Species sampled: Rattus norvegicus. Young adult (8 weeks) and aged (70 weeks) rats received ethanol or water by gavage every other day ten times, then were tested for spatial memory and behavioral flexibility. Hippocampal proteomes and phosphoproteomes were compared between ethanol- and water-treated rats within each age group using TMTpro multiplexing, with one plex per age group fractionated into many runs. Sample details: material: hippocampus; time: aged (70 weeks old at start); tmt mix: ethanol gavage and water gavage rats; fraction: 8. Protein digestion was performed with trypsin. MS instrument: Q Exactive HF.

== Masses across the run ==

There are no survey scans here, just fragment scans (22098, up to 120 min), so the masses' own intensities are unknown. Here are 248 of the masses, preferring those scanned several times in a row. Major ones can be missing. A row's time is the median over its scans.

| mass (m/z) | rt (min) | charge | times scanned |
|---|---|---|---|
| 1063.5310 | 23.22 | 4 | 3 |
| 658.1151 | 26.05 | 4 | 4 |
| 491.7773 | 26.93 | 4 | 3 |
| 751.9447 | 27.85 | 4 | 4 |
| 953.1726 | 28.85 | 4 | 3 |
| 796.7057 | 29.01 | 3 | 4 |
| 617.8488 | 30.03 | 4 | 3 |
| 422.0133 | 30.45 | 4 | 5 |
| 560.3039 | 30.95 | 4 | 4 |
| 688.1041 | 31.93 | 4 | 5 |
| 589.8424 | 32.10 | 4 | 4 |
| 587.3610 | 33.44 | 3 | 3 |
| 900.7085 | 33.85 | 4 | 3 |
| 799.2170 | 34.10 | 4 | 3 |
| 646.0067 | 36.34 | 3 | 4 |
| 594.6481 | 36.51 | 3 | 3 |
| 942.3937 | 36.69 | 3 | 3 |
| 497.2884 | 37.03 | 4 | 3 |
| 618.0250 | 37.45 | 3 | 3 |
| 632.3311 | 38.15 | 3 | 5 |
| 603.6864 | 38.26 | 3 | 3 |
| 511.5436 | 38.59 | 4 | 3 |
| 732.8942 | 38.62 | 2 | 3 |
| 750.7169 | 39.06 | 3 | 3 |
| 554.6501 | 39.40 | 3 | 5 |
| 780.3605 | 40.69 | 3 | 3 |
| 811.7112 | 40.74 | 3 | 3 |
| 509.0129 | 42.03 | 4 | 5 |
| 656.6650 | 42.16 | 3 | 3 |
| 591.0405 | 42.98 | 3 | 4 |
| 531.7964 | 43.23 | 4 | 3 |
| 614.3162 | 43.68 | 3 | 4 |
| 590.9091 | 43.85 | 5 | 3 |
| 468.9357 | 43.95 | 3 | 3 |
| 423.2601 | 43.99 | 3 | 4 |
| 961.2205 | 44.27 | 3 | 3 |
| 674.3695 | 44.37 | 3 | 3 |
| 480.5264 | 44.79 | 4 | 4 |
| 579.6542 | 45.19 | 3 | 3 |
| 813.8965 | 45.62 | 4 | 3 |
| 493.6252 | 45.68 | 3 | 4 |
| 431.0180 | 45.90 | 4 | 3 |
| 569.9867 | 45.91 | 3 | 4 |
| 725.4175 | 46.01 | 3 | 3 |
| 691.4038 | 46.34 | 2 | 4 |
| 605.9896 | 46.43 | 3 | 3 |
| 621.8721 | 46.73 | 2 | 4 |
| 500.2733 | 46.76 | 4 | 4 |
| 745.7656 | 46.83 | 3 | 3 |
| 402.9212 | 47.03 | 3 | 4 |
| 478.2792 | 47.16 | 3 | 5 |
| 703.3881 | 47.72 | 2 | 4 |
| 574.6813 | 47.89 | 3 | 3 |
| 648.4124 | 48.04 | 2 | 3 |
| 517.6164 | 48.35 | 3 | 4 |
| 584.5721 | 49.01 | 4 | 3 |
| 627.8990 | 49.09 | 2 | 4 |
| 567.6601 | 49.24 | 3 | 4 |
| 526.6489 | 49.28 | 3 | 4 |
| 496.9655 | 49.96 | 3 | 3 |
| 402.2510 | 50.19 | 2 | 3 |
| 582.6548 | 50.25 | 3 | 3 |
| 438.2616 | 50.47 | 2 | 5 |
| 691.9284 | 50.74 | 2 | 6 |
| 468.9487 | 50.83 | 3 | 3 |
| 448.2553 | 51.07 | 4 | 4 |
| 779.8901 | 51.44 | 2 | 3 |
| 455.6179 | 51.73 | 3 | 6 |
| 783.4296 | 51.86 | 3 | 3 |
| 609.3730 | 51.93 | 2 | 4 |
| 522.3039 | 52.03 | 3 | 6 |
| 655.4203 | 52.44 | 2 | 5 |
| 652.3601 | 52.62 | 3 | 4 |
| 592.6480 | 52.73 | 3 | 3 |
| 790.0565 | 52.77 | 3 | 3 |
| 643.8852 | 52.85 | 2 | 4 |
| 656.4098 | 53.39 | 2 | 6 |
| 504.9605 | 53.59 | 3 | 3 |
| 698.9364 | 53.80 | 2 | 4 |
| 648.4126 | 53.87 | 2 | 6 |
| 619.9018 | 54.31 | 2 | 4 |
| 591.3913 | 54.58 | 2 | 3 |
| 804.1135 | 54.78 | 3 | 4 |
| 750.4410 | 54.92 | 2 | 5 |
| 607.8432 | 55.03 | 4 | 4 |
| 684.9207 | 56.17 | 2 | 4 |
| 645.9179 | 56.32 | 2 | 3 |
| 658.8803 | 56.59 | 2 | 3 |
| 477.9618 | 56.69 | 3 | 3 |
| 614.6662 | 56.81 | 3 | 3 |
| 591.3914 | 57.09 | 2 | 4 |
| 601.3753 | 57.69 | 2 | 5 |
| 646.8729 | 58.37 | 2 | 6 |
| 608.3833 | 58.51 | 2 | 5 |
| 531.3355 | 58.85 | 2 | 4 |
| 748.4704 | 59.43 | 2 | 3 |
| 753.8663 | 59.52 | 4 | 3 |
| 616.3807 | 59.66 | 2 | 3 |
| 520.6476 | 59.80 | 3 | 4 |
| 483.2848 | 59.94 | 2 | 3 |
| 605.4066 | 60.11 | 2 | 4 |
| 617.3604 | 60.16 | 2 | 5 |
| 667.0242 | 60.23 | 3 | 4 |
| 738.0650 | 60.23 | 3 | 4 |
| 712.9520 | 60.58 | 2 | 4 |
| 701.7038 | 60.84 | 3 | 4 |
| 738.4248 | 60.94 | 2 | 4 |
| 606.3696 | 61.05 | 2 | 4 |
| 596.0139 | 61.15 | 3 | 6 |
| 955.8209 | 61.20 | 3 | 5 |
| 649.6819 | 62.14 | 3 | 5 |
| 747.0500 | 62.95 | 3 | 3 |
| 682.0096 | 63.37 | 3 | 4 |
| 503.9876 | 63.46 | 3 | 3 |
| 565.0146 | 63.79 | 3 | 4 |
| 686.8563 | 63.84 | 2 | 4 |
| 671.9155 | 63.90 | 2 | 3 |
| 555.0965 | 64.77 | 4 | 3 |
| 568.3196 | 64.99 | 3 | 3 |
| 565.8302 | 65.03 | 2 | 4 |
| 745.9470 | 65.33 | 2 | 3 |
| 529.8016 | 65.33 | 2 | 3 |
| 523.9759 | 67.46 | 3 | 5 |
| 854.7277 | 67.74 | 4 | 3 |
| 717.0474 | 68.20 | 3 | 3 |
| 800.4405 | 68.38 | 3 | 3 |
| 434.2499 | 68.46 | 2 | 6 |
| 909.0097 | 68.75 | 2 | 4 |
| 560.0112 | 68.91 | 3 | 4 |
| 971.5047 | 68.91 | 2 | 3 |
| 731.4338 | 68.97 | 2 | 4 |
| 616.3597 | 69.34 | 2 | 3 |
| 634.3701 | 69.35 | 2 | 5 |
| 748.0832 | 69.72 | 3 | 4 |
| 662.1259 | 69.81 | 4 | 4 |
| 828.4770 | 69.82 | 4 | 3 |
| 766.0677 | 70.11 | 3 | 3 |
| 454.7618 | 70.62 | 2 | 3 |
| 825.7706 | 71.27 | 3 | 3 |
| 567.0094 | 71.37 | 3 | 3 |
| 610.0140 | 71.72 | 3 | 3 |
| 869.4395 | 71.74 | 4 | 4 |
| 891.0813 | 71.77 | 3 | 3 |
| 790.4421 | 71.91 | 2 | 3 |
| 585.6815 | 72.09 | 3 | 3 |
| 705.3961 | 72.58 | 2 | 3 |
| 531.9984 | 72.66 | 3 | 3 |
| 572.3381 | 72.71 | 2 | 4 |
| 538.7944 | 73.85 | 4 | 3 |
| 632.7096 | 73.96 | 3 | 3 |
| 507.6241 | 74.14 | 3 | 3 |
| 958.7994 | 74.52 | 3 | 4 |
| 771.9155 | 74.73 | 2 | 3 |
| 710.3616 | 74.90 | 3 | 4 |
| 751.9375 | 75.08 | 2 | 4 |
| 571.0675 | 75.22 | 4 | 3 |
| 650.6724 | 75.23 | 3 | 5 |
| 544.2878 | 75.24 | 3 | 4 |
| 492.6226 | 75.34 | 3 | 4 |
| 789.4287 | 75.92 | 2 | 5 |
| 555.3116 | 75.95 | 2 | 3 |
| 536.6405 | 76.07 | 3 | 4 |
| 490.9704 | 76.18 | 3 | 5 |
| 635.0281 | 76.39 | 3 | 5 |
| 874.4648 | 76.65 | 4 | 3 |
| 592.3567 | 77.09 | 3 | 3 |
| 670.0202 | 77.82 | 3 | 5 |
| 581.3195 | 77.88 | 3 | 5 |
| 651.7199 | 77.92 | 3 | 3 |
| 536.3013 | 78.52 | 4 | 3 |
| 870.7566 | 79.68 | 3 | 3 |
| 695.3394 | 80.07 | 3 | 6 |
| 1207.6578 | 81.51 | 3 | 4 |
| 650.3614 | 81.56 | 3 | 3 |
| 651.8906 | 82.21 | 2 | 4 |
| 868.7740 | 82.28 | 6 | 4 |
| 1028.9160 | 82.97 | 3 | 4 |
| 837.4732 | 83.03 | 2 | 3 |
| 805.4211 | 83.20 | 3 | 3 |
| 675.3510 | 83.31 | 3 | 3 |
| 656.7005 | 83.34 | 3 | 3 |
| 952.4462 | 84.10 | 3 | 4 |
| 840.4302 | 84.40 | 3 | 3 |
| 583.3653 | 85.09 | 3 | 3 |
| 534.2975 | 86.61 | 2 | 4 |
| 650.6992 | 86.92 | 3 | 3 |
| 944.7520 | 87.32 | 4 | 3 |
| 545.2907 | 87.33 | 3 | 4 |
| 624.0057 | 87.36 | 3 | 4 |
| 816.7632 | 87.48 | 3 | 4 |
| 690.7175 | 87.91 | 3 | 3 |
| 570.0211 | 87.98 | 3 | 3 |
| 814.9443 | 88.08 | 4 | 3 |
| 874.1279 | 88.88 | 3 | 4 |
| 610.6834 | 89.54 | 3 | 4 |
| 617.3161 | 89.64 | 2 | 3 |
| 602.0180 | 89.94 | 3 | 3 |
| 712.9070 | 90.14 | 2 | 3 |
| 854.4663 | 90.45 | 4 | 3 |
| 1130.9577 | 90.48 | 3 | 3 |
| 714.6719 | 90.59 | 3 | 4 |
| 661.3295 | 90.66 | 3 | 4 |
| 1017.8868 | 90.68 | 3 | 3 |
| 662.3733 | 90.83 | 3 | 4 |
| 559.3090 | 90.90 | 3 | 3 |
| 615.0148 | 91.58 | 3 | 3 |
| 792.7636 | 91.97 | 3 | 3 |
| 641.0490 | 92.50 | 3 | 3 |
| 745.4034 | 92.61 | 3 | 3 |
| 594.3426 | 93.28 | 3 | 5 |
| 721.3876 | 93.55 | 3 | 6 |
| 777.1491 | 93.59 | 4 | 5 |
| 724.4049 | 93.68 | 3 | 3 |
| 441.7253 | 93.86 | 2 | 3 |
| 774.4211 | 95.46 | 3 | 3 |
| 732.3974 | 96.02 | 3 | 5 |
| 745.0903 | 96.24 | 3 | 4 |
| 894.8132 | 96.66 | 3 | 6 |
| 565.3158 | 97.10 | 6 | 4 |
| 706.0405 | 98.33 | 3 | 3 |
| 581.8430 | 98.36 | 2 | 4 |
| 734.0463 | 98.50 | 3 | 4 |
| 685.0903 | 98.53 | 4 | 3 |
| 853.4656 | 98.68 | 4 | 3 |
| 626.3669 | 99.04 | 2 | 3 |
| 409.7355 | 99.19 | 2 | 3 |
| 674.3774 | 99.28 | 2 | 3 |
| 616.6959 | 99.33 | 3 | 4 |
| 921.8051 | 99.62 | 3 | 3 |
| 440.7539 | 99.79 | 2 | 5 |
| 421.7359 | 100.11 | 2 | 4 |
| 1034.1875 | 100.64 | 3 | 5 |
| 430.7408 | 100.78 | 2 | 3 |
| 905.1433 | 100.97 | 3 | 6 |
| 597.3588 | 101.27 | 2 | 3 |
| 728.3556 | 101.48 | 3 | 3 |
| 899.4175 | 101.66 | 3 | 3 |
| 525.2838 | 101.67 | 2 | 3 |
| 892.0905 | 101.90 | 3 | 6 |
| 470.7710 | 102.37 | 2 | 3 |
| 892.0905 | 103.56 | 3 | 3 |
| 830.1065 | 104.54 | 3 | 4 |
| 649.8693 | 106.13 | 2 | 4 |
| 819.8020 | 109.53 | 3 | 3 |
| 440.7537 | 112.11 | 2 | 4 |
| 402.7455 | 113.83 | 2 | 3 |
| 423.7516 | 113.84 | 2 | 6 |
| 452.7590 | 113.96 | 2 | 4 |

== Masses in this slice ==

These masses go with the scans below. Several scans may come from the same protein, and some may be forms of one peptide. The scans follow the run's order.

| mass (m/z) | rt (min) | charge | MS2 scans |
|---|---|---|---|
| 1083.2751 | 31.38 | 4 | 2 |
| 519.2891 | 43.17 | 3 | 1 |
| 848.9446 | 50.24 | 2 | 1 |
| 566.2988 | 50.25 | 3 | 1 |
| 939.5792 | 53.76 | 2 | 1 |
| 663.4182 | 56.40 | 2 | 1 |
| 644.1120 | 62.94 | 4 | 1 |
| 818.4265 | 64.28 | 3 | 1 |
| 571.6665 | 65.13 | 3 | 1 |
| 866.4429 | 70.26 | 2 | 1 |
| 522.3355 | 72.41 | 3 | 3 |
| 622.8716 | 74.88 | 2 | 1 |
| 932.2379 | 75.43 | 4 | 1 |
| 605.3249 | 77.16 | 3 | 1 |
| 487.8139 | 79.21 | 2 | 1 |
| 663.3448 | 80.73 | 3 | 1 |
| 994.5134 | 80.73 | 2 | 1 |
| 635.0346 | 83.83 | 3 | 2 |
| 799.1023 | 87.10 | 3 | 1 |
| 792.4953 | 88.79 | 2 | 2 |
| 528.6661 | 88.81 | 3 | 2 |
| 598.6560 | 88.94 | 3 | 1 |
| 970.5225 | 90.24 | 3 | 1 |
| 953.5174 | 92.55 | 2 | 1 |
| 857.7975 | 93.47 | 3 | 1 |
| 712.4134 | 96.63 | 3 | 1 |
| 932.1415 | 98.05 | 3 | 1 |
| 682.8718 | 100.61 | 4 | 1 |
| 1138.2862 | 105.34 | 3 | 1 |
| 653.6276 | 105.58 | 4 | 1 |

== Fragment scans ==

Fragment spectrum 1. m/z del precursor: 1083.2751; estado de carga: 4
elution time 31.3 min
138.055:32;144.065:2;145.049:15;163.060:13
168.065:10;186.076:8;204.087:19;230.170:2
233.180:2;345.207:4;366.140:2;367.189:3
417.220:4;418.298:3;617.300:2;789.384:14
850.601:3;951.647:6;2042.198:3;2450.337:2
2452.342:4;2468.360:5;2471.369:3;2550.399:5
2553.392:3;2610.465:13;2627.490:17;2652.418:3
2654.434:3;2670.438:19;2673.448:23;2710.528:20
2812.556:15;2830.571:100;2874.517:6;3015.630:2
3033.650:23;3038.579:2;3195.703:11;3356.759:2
Putative IDs: {"(+304.21)-IK(+304.21)TPEK(+304.21)N(+1702.58)DTAAEQGGR": "90%"}
Ion assignments: y4 417.220, y6 617.300, y8 789.384, b1 418.298, b2 850.601, b3 951.647, HexNAc fragment 138.055, HexNAc fragment 144.065, HexNAc-2H2O 168.065, HexNAc-H2O 186.076, HexNAc 204.087, HexHexNAc 366.140, Y0 2627.490, Y1 2830.571, Y2 3033.650, Y3 3195.703

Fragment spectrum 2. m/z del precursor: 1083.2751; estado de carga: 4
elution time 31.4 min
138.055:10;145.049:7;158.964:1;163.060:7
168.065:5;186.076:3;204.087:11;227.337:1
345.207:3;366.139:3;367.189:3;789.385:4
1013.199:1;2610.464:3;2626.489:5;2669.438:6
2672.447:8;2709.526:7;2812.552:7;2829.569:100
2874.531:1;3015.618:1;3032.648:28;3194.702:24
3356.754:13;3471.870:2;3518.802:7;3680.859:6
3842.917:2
Putative IDs: none found

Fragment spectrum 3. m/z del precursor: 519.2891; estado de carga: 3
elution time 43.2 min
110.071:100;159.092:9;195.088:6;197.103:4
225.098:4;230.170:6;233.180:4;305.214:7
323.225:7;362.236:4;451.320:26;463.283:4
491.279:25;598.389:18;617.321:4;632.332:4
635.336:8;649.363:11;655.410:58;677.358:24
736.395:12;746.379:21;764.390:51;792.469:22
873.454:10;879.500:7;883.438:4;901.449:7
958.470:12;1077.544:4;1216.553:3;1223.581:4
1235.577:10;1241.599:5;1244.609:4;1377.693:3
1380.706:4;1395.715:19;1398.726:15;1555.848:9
Putative IDs: {"(+304.21)-GEWSHGFK(+304.21)": "99%"}
Ion assignments: y1 451.320, y2 598.389, y3 655.410, y4 792.469, y5 879.500, b1 362.236, b2 491.279, b3 677.358, b4 764.390, b5 901.449, b6 958.470, b4-H2O 746.379, b5-H2O 883.438, a2 463.283, a3 649.363, a4 736.395, a5 873.454, precursor 1555.848, int HG 195.088, int SH-CO 197.103, int SH 225.098, immonium H 110.071, immonium W 159.092, whole tag 305.214

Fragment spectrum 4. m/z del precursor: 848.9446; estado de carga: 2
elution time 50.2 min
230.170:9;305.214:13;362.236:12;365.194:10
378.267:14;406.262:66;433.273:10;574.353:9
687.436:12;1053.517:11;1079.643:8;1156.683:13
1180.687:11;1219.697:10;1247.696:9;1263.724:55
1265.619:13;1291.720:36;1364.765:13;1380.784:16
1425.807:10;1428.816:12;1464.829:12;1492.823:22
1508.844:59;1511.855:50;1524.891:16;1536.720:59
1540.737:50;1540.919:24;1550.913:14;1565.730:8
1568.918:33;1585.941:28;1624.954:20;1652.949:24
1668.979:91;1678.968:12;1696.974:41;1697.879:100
Putative IDs: {"(+304.21)-QYAEQELEQVR": "60%"}
Ion assignments: b1 433.273, b6 1053.517, whole tag 305.214

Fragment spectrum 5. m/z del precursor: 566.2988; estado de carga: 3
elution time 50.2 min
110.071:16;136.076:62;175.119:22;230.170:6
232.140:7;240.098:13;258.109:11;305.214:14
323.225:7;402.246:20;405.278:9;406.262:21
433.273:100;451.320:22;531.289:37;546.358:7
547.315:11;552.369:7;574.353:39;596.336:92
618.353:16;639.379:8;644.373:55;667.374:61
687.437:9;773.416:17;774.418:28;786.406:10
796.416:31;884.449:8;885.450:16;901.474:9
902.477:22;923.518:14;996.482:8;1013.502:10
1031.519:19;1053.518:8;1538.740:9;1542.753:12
Putative IDs: {"(+304.21)-QYAEQELEQVR": "99%"}
Ion assignments: y1 175.119, y3 402.246, y4 531.289, y5 644.373, y6 773.416, y7 901.474, b1 433.273, b2 596.336, b3 667.374, b4 796.416, b6 1053.518, y7-NH3 884.449, a1 405.278, a3 639.379, int EQ-H2O 240.098, int EQ 258.109, immonium Y 136.076, whole tag 305.214

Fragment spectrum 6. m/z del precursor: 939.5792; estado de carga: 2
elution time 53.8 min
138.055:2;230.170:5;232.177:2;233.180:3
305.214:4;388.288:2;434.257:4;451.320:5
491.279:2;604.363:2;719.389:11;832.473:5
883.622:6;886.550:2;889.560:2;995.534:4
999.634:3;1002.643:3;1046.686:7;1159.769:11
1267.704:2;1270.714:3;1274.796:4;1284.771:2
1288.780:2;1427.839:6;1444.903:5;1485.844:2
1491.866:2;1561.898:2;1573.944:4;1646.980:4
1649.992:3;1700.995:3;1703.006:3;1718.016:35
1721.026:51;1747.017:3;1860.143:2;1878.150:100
Putative IDs: {"(+304.21)-EGLDIYK(+304.21)K(+304.21)": "99%"}
Ion assignments: y1 451.320, y2 883.622, y3 1046.686, y4 1159.769, y5 1274.796, y7 1444.903, b1 434.257, b2 491.279, b3 604.363, b4 719.389, b5 832.473, b6 995.534, b7 1427.839, precursor 1878.150, whole tag 305.214

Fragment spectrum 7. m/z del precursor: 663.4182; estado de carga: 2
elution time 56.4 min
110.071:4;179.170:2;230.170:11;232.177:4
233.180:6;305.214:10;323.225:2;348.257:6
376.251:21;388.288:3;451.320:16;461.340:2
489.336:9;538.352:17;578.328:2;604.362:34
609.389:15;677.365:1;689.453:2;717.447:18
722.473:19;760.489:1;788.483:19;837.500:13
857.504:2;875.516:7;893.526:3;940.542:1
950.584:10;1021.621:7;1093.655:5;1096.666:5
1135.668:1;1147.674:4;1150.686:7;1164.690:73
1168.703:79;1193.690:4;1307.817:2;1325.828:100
Putative IDs: {"(+304.21)-AIDLASK(+304.21)": "99%"}
Ion assignments: y1 451.320, y2 538.352, y3 609.389, y4 722.473, y5 837.500, y6 950.584, b1 376.251, b2 489.336, b3 604.362, b4 717.447, b5 788.483, b6 875.516, b6-H2O 857.504, a1 348.257, a2 461.340, a4 689.453, a5 760.489, precursor 1325.828, whole tag 305.214

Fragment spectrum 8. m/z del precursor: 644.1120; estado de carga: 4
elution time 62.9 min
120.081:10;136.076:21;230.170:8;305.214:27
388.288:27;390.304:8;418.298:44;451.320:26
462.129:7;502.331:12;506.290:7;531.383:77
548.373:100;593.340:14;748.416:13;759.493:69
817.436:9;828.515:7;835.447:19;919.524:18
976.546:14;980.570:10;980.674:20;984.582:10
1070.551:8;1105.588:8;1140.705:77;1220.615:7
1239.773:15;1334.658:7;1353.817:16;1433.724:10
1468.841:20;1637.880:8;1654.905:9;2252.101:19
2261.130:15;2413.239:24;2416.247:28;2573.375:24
Putative IDs: {"(+304.21)-ILLDC(+57.02)GEDNVC(+57.02)K(+304.21)PK(+304.21)": "99%"}
Ion assignments: y1 451.320, y2 548.373, y3 980.674, y4 1140.705, y5 1239.773, y6 1353.817, y7 1468.841, y9 1654.905, b1 418.298, b2 531.383, b4 759.493, b5 919.524, b6 976.546, b7 1105.588, b8 1220.615, b9 1334.658, b10 1433.724, y9-NH3 1637.880, a1 390.304, int DC(+57.02)GE 462.129, int C(+57.02)K(+304.21) 593.340, whole tag 305.214

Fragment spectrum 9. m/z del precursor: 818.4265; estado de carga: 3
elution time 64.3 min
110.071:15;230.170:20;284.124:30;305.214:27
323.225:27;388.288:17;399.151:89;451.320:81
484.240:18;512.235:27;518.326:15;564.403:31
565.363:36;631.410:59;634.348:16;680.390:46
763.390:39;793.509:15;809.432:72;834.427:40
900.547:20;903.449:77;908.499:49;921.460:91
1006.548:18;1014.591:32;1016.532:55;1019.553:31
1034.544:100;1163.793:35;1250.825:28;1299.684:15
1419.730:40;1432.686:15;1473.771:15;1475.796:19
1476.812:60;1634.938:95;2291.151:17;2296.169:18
Putative IDs: {"(+304.21)-QNSEASLPGEDIVEDNK(+304.21)": "99%"}
Ion assignments: y1 451.320, y2 565.363, y3 680.390, y4 809.432, y5 908.499, y10 1419.730, b3 634.348, b4 763.390, b5 834.427, b6 921.460, b7 1034.544, b11 1432.686, b6-H2O 903.449, b7-H2O 1016.532, a7 1006.548, int PGE 284.124, int PGED 399.151, int PGEDI 512.235, whole tag 305.214

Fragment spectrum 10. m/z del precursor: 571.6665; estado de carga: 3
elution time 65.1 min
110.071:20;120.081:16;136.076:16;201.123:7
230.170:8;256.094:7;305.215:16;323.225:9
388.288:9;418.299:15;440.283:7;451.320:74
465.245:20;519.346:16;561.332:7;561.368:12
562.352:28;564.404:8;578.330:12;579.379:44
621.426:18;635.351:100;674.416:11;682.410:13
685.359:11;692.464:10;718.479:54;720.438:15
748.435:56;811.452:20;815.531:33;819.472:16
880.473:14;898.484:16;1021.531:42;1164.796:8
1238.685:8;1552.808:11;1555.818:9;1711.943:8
Putative IDs: {"(+304.21)-C(+57.02)LGLASDIQK(+304.21)": "99%"}
Ion assignments: y1 451.320, y2 579.379, y3 692.464, b1 465.245, b2 578.330, b3 635.351, b4 748.435, b5 819.472, b7 1021.531, y2-H2O 561.368, y2-NH3 562.352, a4 720.438, whole tag 305.215

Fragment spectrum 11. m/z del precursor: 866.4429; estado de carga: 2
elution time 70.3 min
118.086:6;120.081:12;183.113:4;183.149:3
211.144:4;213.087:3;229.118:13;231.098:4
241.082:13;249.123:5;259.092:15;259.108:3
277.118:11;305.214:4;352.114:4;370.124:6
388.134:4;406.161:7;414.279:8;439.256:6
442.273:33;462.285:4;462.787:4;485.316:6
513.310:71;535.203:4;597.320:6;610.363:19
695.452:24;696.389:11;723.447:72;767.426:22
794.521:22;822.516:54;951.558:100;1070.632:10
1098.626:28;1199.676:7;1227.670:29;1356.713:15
Putative IDs: {"(+304.21)-HAPLVEFEEEEV": "99%"}
Ion assignments: y1 118.086, b1 442.273, b2 513.310, b3 610.363, b4 723.447, b5 822.516, b6 951.558, b7 1098.626, b8 1227.670, b9 1356.713, y2-H2O 229.118, a1 414.279, a2 485.316, a4 695.452, a5 794.521, a7 1070.632, a8 1199.676, int PL-CO 183.149, int PL 211.144, int EE-CO 231.098, int EE-H2O 241.082, int EF-CO 249.123, int EE 259.092, int EF-H2O 259.108, int EF 277.118, int EEE-H2O 370.124, int EEE 388.134, int EFE 406.161, int PLVE 439.256, int EFEE 535.203, immonium F 120.081, whole tag 305.214

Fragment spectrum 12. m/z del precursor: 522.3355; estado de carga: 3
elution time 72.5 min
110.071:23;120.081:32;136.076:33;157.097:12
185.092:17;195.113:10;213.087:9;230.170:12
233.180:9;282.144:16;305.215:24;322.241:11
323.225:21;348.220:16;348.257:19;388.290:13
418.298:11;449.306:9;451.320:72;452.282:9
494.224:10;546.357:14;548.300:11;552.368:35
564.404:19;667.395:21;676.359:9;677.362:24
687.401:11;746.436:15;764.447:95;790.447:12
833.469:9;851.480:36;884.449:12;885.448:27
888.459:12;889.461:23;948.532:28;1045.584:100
Putative IDs: no peptide assigned

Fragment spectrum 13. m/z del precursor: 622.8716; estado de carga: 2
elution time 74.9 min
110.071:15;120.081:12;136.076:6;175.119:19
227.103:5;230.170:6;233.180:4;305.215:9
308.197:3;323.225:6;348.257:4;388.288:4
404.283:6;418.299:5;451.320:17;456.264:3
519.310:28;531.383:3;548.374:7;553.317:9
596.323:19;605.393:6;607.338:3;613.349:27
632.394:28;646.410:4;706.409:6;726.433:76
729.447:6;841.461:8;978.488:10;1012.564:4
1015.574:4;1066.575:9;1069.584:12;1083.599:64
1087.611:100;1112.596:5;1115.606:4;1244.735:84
Putative IDs: {"(+304.21)-VDIPPLMR": "99%"}
Ion assignments: y1 175.119, y5 613.349, y6 726.433, y7 841.461, b1 404.283, b2 519.310, b3 632.394, b4 729.447, y5-NH3 596.323, precursor 1244.735, int IPP 308.197, whole tag 305.215

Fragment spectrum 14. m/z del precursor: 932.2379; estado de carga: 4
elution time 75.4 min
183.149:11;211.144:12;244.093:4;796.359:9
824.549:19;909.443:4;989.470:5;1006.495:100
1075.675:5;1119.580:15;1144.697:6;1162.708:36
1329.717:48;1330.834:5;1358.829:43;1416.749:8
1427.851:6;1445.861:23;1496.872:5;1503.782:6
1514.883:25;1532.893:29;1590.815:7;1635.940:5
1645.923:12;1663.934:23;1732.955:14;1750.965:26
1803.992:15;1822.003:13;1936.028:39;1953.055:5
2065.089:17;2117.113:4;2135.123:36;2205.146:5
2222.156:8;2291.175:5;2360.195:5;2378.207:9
Putative IDs: {"(+304.21)-SK(+304.21)PPGSPVSSMSADQASSSPLLPLNSGEFSR": "98%"}
Ion assignments: y7 796.359, y8 909.443, y9 1006.495, y10 1119.580, y12 1329.717, y13 1416.749, y14 1503.782, y15 1590.815, b2 824.549, b5 1075.675, b6 1162.708, b8 1358.829, b9 1445.861, b10 1532.893, b11 1663.934, b12 1750.965, b13 1822.003, b15 2065.089, y9-NH3 989.470, b6-H2O 1144.697, b9-H2O 1427.851, b10-H2O 1514.883, b11-H2O 1645.923, b12-H2O 1732.955, b13-H2O 1803.992, b17-H2O 2205.146, a8 1330.834, a11 1635.940, int PL-CO 183.149, int PL 211.144, int DQ 244.093

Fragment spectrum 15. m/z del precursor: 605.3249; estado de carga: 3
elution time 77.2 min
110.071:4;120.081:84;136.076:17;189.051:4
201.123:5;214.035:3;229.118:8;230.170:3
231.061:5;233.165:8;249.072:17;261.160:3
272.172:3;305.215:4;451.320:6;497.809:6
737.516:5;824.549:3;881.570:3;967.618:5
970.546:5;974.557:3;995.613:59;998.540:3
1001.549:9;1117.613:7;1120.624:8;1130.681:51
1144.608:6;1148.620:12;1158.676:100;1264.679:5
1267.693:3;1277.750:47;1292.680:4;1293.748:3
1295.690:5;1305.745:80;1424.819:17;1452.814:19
Putative IDs: {"(+304.21)-K(+304.21)SGNYFFLDD": "99%"}
Ion assignments: y2 249.072, b1 737.516, b2 824.549, b3 881.570, b4 995.613, b5 1158.676, b6 1305.745, b7 1452.814, y2-H2O 231.061, a4 967.618, a5 1130.681, a6 1277.750, a7 1424.819, int LD-CO 201.123, int LD 229.118, int FL-CO 233.165, int FL 261.160, immonium F 120.081, immonium Y 136.076, whole tag 305.215

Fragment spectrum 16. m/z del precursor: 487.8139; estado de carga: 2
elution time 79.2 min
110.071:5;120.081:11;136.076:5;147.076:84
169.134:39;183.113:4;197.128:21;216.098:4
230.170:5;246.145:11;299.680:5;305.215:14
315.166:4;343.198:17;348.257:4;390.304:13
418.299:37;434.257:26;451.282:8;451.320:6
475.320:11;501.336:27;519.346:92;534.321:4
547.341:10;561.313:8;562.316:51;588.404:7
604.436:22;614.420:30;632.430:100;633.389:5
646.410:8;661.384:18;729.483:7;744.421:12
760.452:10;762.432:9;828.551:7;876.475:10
Putative IDs: {"(+304.21)-TLLPVAG": "75%", "(+304.21)-LTLPVAG": "10%"}
Ion assignments (first sequence): y2 147.076, y3 246.145, y4 343.198, b2 519.346, b3 632.430, b4 729.483, b5 828.551, b2-H2O 501.336, b3-H2O 614.420, a3 604.436, int PV-CO 169.134, int PV 197.128, whole tag 305.215

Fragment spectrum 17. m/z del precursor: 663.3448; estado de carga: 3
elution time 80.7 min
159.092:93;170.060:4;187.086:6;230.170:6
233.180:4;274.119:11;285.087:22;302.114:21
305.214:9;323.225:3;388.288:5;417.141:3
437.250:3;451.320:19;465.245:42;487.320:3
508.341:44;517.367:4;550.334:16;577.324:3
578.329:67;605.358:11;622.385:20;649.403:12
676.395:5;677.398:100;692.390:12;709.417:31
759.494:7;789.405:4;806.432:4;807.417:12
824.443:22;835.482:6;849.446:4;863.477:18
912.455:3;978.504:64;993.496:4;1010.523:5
Putative IDs: {"(+304.21)-C(+57.02)IVWDWDSNGK(+304.21)": "99%"}
Ion assignments: y1 451.320, y2 508.341, y3 622.385, y4 709.417, y5 824.443, y6 1010.523, b1 465.245, b2 578.329, b3 677.398, b4 863.477, b5 978.504, y3-NH3 605.358, y4-NH3 692.390, y5-H2O 806.432, y5-NH3 807.417, y6-NH3 993.496, a1 437.250, a2 550.334, a3 649.403, a4 835.482, int WD-CO 274.119, int WD 302.114, int DWD 417.141, immonium W 159.092, whole tag 305.214

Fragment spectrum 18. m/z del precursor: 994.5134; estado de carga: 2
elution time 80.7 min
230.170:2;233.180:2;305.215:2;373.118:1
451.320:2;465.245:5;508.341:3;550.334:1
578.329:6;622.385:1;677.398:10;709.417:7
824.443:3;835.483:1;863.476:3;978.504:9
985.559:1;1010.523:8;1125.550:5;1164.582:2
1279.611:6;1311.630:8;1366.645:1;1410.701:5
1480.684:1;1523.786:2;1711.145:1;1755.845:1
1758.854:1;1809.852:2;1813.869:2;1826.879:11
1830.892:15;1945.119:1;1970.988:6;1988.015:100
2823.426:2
Same neutral mass as scan 17, in a different charge state and at about the same time. The peaks in common include that scan's b4, b5, y1, y2, y3, y4, y5 and y6.
Putative IDs: {"(+304.21)-C(+57.02)IVWDWDSNGK(+304.21)": "99%"}
Ion assignments: y1 451.320, y2 508.341, y3 622.385, y4 709.417, y5 824.443, y6 1010.523, y7 1125.550, y8 1311.630, y9 1410.701, y10 1523.786, b1 465.245, b2 578.329, b3 677.398, b4 863.476, b5 978.504, b6 1164.582, b7 1279.611, b8 1366.645, b9 1480.684, a2 550.334, a4 835.483, precursor 1988.015, whole tag 305.215

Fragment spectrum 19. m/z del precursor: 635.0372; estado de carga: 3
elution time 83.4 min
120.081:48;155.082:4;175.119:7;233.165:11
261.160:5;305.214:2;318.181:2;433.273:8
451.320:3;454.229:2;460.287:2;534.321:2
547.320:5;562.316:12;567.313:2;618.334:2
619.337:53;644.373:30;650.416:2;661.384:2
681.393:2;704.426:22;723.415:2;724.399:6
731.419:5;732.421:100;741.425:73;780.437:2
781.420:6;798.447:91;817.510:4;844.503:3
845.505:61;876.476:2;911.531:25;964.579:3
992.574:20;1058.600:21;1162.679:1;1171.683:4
Putative IDs: {"(+304.21)-QEGIIFIGPPSTAIR": "99%"}
Ion assignments: y1 175.119, y4 460.287, y5 547.320, y6 644.373, y7 741.425, y8 798.447, y9 911.531, y10 1058.600, y11 1171.683, b1 433.273, b2 562.316, b3 619.337, b4 732.421, b5 845.505, b6 992.574, b8 1162.679, y7-H2O 723.415, y7-NH3 724.399, y8-H2O 780.437, y8-NH3 781.420, a2 534.321, a4 704.426, a5 817.510, a6 964.579, int GP 155.082, int IF-CO 233.165, int IF 261.160, int FIG 318.181, int PPSTA 454.229, int PPSTAI 567.313, immonium F 120.081, whole tag 305.214

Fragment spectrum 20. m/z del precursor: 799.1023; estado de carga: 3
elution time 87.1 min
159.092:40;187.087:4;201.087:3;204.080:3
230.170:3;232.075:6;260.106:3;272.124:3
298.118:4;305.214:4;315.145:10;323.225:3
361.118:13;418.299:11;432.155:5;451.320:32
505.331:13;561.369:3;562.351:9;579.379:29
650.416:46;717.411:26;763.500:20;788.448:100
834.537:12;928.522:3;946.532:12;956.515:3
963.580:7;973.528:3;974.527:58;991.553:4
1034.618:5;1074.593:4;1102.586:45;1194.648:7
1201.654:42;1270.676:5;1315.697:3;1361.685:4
Putative IDs: {"(+304.21)-ISPDAWQVC(+57.02)AEALAQK(+304.21)": "99%"}
Ion assignments: y1 451.320, y2 579.379, y3 650.416, y4 763.500, y5 834.537, y6 963.580, y7 1034.618, y8 1194.648, b1 418.299, b2 505.331, b4 717.411, b5 788.448, b6 974.527, b7 1102.586, b8 1201.654, b9 1361.685, y2-H2O 561.369, y2-NH3 562.351, b6-H2O 956.515, a6 946.532, a7 1074.593, int AE 201.087, int C(+57.02)A-CO 204.080, int C(+57.02)A 232.075, int VC(+57.02) 260.106, int AEA 272.124, int WQ 315.145, int C(+57.02)AE 361.118, int C(+57.02)AEA 432.155, immonium W 159.092, whole tag 305.214

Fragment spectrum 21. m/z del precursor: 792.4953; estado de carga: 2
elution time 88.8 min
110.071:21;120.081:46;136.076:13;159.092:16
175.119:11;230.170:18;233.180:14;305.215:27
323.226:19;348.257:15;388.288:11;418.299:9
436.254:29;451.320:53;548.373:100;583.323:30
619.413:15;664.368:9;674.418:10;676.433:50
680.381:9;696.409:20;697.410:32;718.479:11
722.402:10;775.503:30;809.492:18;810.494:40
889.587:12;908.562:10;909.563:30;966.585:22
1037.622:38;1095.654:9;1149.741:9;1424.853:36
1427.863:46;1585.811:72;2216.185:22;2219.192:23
Putative IDs: {"(+304.21)-MFLLVGAPK(+304.21)": "99%"}
Ion assignments: y1 451.320, y2 548.373, y3 619.413, y4 676.433, y5 775.503, b1 436.254, b2 583.323, b3 696.409, b4 809.492, b5 908.562, immonium F 120.081, whole tag 305.215

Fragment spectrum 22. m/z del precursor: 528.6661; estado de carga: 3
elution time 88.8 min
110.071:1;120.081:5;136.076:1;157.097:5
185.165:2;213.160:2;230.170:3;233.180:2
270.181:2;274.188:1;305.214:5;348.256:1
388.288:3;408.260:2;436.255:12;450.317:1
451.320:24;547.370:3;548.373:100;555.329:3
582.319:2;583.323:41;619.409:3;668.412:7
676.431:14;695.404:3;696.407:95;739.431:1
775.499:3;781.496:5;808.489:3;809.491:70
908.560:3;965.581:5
The same neutral mass as scan 21, at another charge and at about the same time. Recurring here: that scan's b3, b4, b5, y1, y2, y3, y4 and y5.
Putative IDs: {"(+304.21)-MFLLVGAPK(+304.21)": "99%"}
Ion assignments: y1 451.320, y2 548.373, y3 619.409, y4 676.431, y5 775.499, b1 436.255, b2 583.323, b3 696.407, b4 809.491, b5 908.560, b6 965.581, a1 408.260, a2 555.329, a3 668.412, a4 781.496, int VG 157.097, int LV-CO 185.165, int LV 213.160, int LVG 270.181, immonium F 120.081, whole tag 305.214

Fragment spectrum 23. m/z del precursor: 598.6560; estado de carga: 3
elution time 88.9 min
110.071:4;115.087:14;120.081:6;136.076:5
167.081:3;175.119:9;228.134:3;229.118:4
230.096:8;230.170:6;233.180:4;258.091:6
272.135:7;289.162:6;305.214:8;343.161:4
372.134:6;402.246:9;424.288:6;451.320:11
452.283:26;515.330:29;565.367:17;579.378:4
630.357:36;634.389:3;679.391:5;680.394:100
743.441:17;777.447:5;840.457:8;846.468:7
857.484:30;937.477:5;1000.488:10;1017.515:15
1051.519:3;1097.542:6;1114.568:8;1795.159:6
Putative IDs: {"(+304.21)-FLDPC(+57.02)NLDLINR": "99%"}
Ion assignments: y1 175.119, y2 289.162, y3 402.246, y4 515.330, y5 630.357, y6 743.441, y7 857.484, y8 1017.515, y9 1114.568, b1 452.283, b2 565.367, b3 680.394, b4 777.447, b5 937.477, b6 1051.519, y2-NH3 272.135, y7-NH3 840.457, y8-NH3 1000.488, y9-NH3 1097.542, a1 424.288, int NL 228.134, int LD 229.118, int PC(+57.02)-CO 230.096, int PC(+57.02) 258.091, int NLD 343.161, int PC(+57.02)N 372.134, immonium F 120.081, whole tag 305.214

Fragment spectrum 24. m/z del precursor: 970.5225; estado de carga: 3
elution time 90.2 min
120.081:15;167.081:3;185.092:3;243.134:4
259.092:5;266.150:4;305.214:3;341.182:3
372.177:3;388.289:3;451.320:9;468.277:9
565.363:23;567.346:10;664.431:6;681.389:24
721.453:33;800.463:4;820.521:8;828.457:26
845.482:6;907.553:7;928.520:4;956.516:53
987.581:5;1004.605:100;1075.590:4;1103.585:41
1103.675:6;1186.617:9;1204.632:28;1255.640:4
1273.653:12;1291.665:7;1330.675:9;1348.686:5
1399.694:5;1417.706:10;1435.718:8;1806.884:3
Putative IDs: {"(+304.21)-YVNFQFTSGSLEEVPSVGVNK(+304.21)": "99%"}
Ion assignments: y1 451.320, y2 565.363, y3 664.431, y4 721.453, y5 820.521, y6 907.553, y7 1004.605, y8 1103.675, b1 468.277, b2 567.346, b3 681.389, b4 828.457, b5 956.516, b6 1103.585, b7 1204.632, b8 1291.665, b9 1348.686, b10 1435.718, b13 1806.884, y7-NH3 987.581, b7-H2O 1186.617, b8-H2O 1273.653, b9-H2O 1330.675, b10-H2O 1417.706, a4 800.463, a5 928.520, a6 1075.590, int PS-H2O 167.081, int PS 185.092, int LE 243.134, int EE 259.092, int PSVG 341.182, int LEE 372.177, immonium F 120.081, whole tag 305.214

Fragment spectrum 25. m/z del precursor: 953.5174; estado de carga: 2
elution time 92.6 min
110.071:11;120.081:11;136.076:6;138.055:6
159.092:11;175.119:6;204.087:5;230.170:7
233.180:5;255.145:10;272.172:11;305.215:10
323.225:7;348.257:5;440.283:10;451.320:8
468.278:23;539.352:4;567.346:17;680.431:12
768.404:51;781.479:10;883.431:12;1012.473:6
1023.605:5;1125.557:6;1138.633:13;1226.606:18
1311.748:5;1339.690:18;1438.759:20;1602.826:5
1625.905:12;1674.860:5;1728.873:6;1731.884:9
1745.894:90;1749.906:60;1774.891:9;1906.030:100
Putative IDs: {"(+304.21)-YVITIEDFYSVPR": "99%"}
Ion assignments: y1 175.119, y2 272.172, y6 768.404, y7 883.431, y8 1012.473, y9 1125.557, y10 1226.606, y11 1339.690, y12 1438.759, b1 468.278, b2 567.346, b3 680.431, b4 781.479, b6 1023.605, b7 1138.633, y2-NH3 255.145, a1 440.283, a2 539.352, precursor 1906.030, immonium F 120.081, immonium Y 136.076, whole tag 305.215

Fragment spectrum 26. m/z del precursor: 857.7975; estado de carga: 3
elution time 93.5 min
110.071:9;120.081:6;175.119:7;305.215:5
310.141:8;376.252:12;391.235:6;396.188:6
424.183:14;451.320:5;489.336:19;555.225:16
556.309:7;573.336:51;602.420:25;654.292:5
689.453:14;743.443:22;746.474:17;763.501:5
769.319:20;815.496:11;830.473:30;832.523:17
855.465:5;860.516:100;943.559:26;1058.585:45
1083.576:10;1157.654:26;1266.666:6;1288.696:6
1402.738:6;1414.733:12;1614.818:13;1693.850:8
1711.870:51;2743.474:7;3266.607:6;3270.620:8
Putative IDs: {"(+304.21)-ALLSGNPPDNMVDLSGIPLTSR": "99%"}
Ion assignments: y1 175.119, y5 573.336, y7 743.443, y8 830.473, y9 943.559, y10 1058.585, y11 1157.654, y12 1288.696, y13 1402.738, y15 1614.818, y16 1711.870, b1 376.252, b2 489.336, b3 602.420, b4 689.453, b5 746.474, b6 860.516, b11 1414.733, y5-NH3 556.309, y16-H2O 1693.850, b10-NH3 1266.666, a6 832.523, int PPD 310.141, int NPPD 424.183, int PPDNM 555.225, int PPDNMV 654.292, whole tag 305.215

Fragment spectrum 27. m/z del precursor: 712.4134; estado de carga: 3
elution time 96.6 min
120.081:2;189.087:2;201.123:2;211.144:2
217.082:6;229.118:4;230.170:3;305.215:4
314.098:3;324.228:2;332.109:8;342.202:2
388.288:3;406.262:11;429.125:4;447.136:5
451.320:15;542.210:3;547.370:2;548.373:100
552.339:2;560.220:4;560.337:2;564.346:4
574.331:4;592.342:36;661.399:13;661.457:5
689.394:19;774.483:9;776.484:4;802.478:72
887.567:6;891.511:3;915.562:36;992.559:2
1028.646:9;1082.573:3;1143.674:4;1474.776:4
Putative IDs: {"(+304.21)-TWPLILDTDDLPK(+304.21)": "99%"}
Ion assignments: y1 451.320, y2 548.373, y3 661.457, y4 776.484, y5 891.511, y6 992.559, b1 406.262, b2 592.342, b3 689.394, b4 802.478, b5 915.562, b6 1028.646, b7 1143.674, b10 1474.776, b2-H2O 574.331, a2 564.346, a3 661.399, a4 774.483, a5 887.567, int DT-CO 189.087, int LD-CO 201.123, int PL 211.144, int DT 217.082, int LD 229.118, int DTD-H2O 314.098, int PLI 324.228, int DTD 332.109, int ILD 342.202, int DTDD 447.136, int PLILD 552.339, whole tag 305.215

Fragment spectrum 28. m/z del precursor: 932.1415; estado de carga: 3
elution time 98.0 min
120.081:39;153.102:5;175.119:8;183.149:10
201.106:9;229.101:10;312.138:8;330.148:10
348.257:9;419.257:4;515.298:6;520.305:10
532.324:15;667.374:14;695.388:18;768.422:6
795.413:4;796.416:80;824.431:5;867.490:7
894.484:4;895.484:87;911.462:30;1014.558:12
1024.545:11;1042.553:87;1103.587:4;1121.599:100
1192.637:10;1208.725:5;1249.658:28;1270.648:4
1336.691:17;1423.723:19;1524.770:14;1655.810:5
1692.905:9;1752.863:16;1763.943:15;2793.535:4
Putative IDs: {"(+304.21)-NTFEVFPMTSSGAPISEYPFIR": "99%"}
Ion assignments: y1 175.119, y4 532.324, y5 695.388, y6 824.431, y7 911.462, y8 1024.545, y9 1121.599, y10 1192.637, y11 1249.658, y12 1336.691, y13 1423.723, y14 1524.770, y15 1655.810, y16 1752.863, b1 419.257, b2 520.305, b3 667.374, b4 796.416, b5 895.484, b6 1042.553, b8 1270.648, y4-NH3 515.298, y9-H2O 1103.587, a4 768.422, a5 867.490, a6 1014.558, int PM-CO 201.106, int PM 229.101, int PMT-H2O 312.138, int PMT 330.148, immonium F 120.081

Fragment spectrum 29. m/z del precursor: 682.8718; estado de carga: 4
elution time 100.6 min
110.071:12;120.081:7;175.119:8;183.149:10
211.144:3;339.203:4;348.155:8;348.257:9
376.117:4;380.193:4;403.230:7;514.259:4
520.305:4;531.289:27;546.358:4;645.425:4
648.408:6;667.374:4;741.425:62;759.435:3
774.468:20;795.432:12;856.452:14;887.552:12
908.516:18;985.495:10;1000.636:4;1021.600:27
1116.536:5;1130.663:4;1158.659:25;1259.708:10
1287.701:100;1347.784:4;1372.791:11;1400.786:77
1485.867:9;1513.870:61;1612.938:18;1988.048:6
Putative IDs: {"(+304.21)-NTFQLLHEILVMEDPIQVER": "99%"}
Ion assignments: y1 175.119, y3 403.230, y4 531.289, y6 741.425, y7 856.452, y8 985.495, y9 1116.536, b2 520.305, b3 667.374, b4 795.432, b5 908.516, b6 1021.600, b7 1158.659, b8 1287.701, b9 1400.786, b10 1513.870, b11 1612.938, b14 1988.048, y4-NH3 514.259, a7 1130.663, a8 1259.708, a9 1372.791, a10 1485.867, int PI-CO 183.149, int PI 211.144, int PIQ 339.203, int MED 376.117, int LHE 380.193, immonium H 110.071, immonium F 120.081

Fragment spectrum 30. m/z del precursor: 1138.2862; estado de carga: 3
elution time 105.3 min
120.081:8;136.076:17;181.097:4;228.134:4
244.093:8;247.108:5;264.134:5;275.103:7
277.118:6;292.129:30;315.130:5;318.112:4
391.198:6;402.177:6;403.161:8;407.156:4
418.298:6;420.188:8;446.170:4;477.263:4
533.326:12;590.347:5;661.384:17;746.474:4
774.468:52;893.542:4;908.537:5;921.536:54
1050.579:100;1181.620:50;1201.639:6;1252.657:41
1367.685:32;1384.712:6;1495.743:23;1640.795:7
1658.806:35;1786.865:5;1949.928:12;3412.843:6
Putative IDs: {"(+304.21)-GDIPDLSQAPSSLLDALEQHLASLEGK(+304.21)": "60%"}
Ion assignments: y6 908.537, b2 477.263, b3 590.347, b9 1201.639, precursor 3412.843

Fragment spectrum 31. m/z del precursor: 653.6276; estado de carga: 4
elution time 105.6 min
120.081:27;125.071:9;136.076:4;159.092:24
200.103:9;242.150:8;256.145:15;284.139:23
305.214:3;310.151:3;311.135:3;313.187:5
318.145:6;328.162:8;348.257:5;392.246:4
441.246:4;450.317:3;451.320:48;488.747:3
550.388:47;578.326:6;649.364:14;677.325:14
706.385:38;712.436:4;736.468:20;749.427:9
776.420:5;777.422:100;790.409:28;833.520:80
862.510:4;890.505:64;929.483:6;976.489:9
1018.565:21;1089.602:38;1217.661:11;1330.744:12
Putative IDs: {"(+304.21)-SWAGAIQAQISTFIPWVK(+304.21)": "99%"}
Ion assignments: y1 451.320, y2 550.388, y3 736.468, y4 833.520, b1 392.246, b2 578.326, b3 649.364, b4 706.385, b5 777.422, b6 890.505, b7 1018.565, b8 1089.602, b9 1217.661, b10 1330.744, a5 749.427, a6 862.510, int QA 200.103, int IQ 242.150, int PW-CO 256.145, int PW 284.139, int AIQ 313.187, int QAQ 328.162, int IQAQ 441.246, immonium F 120.081, immonium W 159.092, whole tag 305.214

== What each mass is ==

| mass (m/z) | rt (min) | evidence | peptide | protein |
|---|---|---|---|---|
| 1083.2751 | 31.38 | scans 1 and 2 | (+304.21)-IK(+304.21)TPEK(+304.21)N(+1702.58)DTAAEQGGR | Itgav |
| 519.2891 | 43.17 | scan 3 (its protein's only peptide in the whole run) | (+304.21)-GEWSHGFK(+304.21) | Jph1 (rests on one peptide) |
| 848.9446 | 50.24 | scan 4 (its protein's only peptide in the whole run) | (+304.21)-QYAEQELEQVR (uncertain) | Stim2, if the peptide is right (rests on one peptide) |
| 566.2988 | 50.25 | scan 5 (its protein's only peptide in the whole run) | (+304.21)-QYAEQELEQVR | Stim2 (rests on one peptide) |
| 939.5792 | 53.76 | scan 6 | (+304.21)-EGLDIYK(+304.21)K(+304.21) | Picalm |
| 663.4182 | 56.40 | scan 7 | (+304.21)-AIDLASK(+304.21) | Vps4b |
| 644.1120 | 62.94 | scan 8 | (+304.21)-ILLDC(+57.02)GEDNVC(+57.02)K(+304.21)PK(+304.21) | Itgav |
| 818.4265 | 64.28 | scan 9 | (+304.21)-QNSEASLPGEDIVEDNK(+304.21) | Kcnq2 |
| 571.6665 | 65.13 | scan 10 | (+304.21)-C(+57.02)LGLASDIQK(+304.21) | Blvra |
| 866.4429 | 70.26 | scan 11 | (+304.21)-HAPLVEFEEEEV | Mccc1 |
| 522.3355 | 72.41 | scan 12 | unknown | - |
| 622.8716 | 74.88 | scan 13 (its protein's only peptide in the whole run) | (+304.21)-VDIPPLMR | Tbck (rests on one peptide) |
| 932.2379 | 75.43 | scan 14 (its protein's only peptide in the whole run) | (+304.21)-SK(+304.21)PPGSPVSSMSADQASSSPLLPLNSGEFSR | Aspscr1 (rests on one peptide) |
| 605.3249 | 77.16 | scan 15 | (+304.21)-K(+304.21)SGNYFFLDD | Abce1 |
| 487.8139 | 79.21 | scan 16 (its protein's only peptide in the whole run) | (+304.21)-TLLPVAG (uncertain) | Pmpcb, if the peptide is right (rests on one peptide) |
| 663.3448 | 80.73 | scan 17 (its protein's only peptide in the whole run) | (+304.21)-C(+57.02)IVWDWDSNGK(+304.21) | Cpne4 (rests on one peptide) |
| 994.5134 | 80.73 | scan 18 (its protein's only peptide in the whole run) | (+304.21)-C(+57.02)IVWDWDSNGK(+304.21) | Cpne4 (rests on one peptide) |
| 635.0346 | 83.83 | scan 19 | (+304.21)-QEGIIFIGPPSTAIR | Mccc1 |
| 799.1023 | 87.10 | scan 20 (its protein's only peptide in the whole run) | (+304.21)-ISPDAWQVC(+57.02)AEALAQK(+304.21) | Xpot (rests on one peptide) |
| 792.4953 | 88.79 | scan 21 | (+304.21)-MFLLVGAPK(+304.21) | Itgav |
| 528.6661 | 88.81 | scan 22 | (+304.21)-MFLLVGAPK(+304.21) | Itgav |
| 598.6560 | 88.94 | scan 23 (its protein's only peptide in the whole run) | (+304.21)-FLDPC(+57.02)NLDLINR | Slc44a1 (rests on one peptide) |
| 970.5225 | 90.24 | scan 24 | (+304.21)-YVNFQFTSGSLEEVPSVGVNK(+304.21) | Blvra |
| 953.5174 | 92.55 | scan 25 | (+304.21)-YVITIEDFYSVPR | Usp24 |
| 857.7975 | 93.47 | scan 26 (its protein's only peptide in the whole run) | (+304.21)-ALLSGNPPDNMVDLSGIPLTSR | Lrrc75a (rests on one peptide) |
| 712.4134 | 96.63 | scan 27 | (+304.21)-TWPLILDTDDLPK(+304.21) | Dip2c |
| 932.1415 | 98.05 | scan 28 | (+304.21)-NTFEVFPMTSSGAPISEYPFIR | Dip2c |
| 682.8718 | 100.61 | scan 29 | (+304.21)-NTFQLLHEILVMEDPIQVER | Usp24 |
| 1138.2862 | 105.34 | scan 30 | (+304.21)-GDIPDLSQAPSSLLDALEQHLASLEGK(+304.21) (uncertain) | Picalm, if the peptide is right |
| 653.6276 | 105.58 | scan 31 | (+304.21)-SWAGAIQAQISTFIPWVK(+304.21) | Snta1 |

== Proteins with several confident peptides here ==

- Scans 1, 8, 21 and 22: 3 peptides of Integrin subunit alpha V (Itgav, F1LZX9). These scans cover residues 64-72, 622-635 and 863-878 of its 1043 residues.
- Scans 10 and 24: 2 peptides of Biliverdin reductase A (Blvra, P46844). These scans cover residues 227-247 and 280-289 of its 295 residues.
- Scans 11 and 19: 2 peptides of Methylcrotonoyl-CoA carboxylase subunit alpha, mitochondrial (Mccc1, Q5I0C3). These scans cover residues 140-154 and 704-715 of its 715 residues.
- Scans 25 and 29: 2 peptides of ubiquitinyl hydrolase 1 (Usp24, A0A8I6A2B7). These scans cover residues 951-963 and 2468-2487 of its 2637 residues.
- Scans 27 and 28: 2 peptides of Disco-interacting protein 2 homolog C (Dip2c, D3ZZB0). These scans cover residues 809-830 and 1167-1179 of its 1616 residues.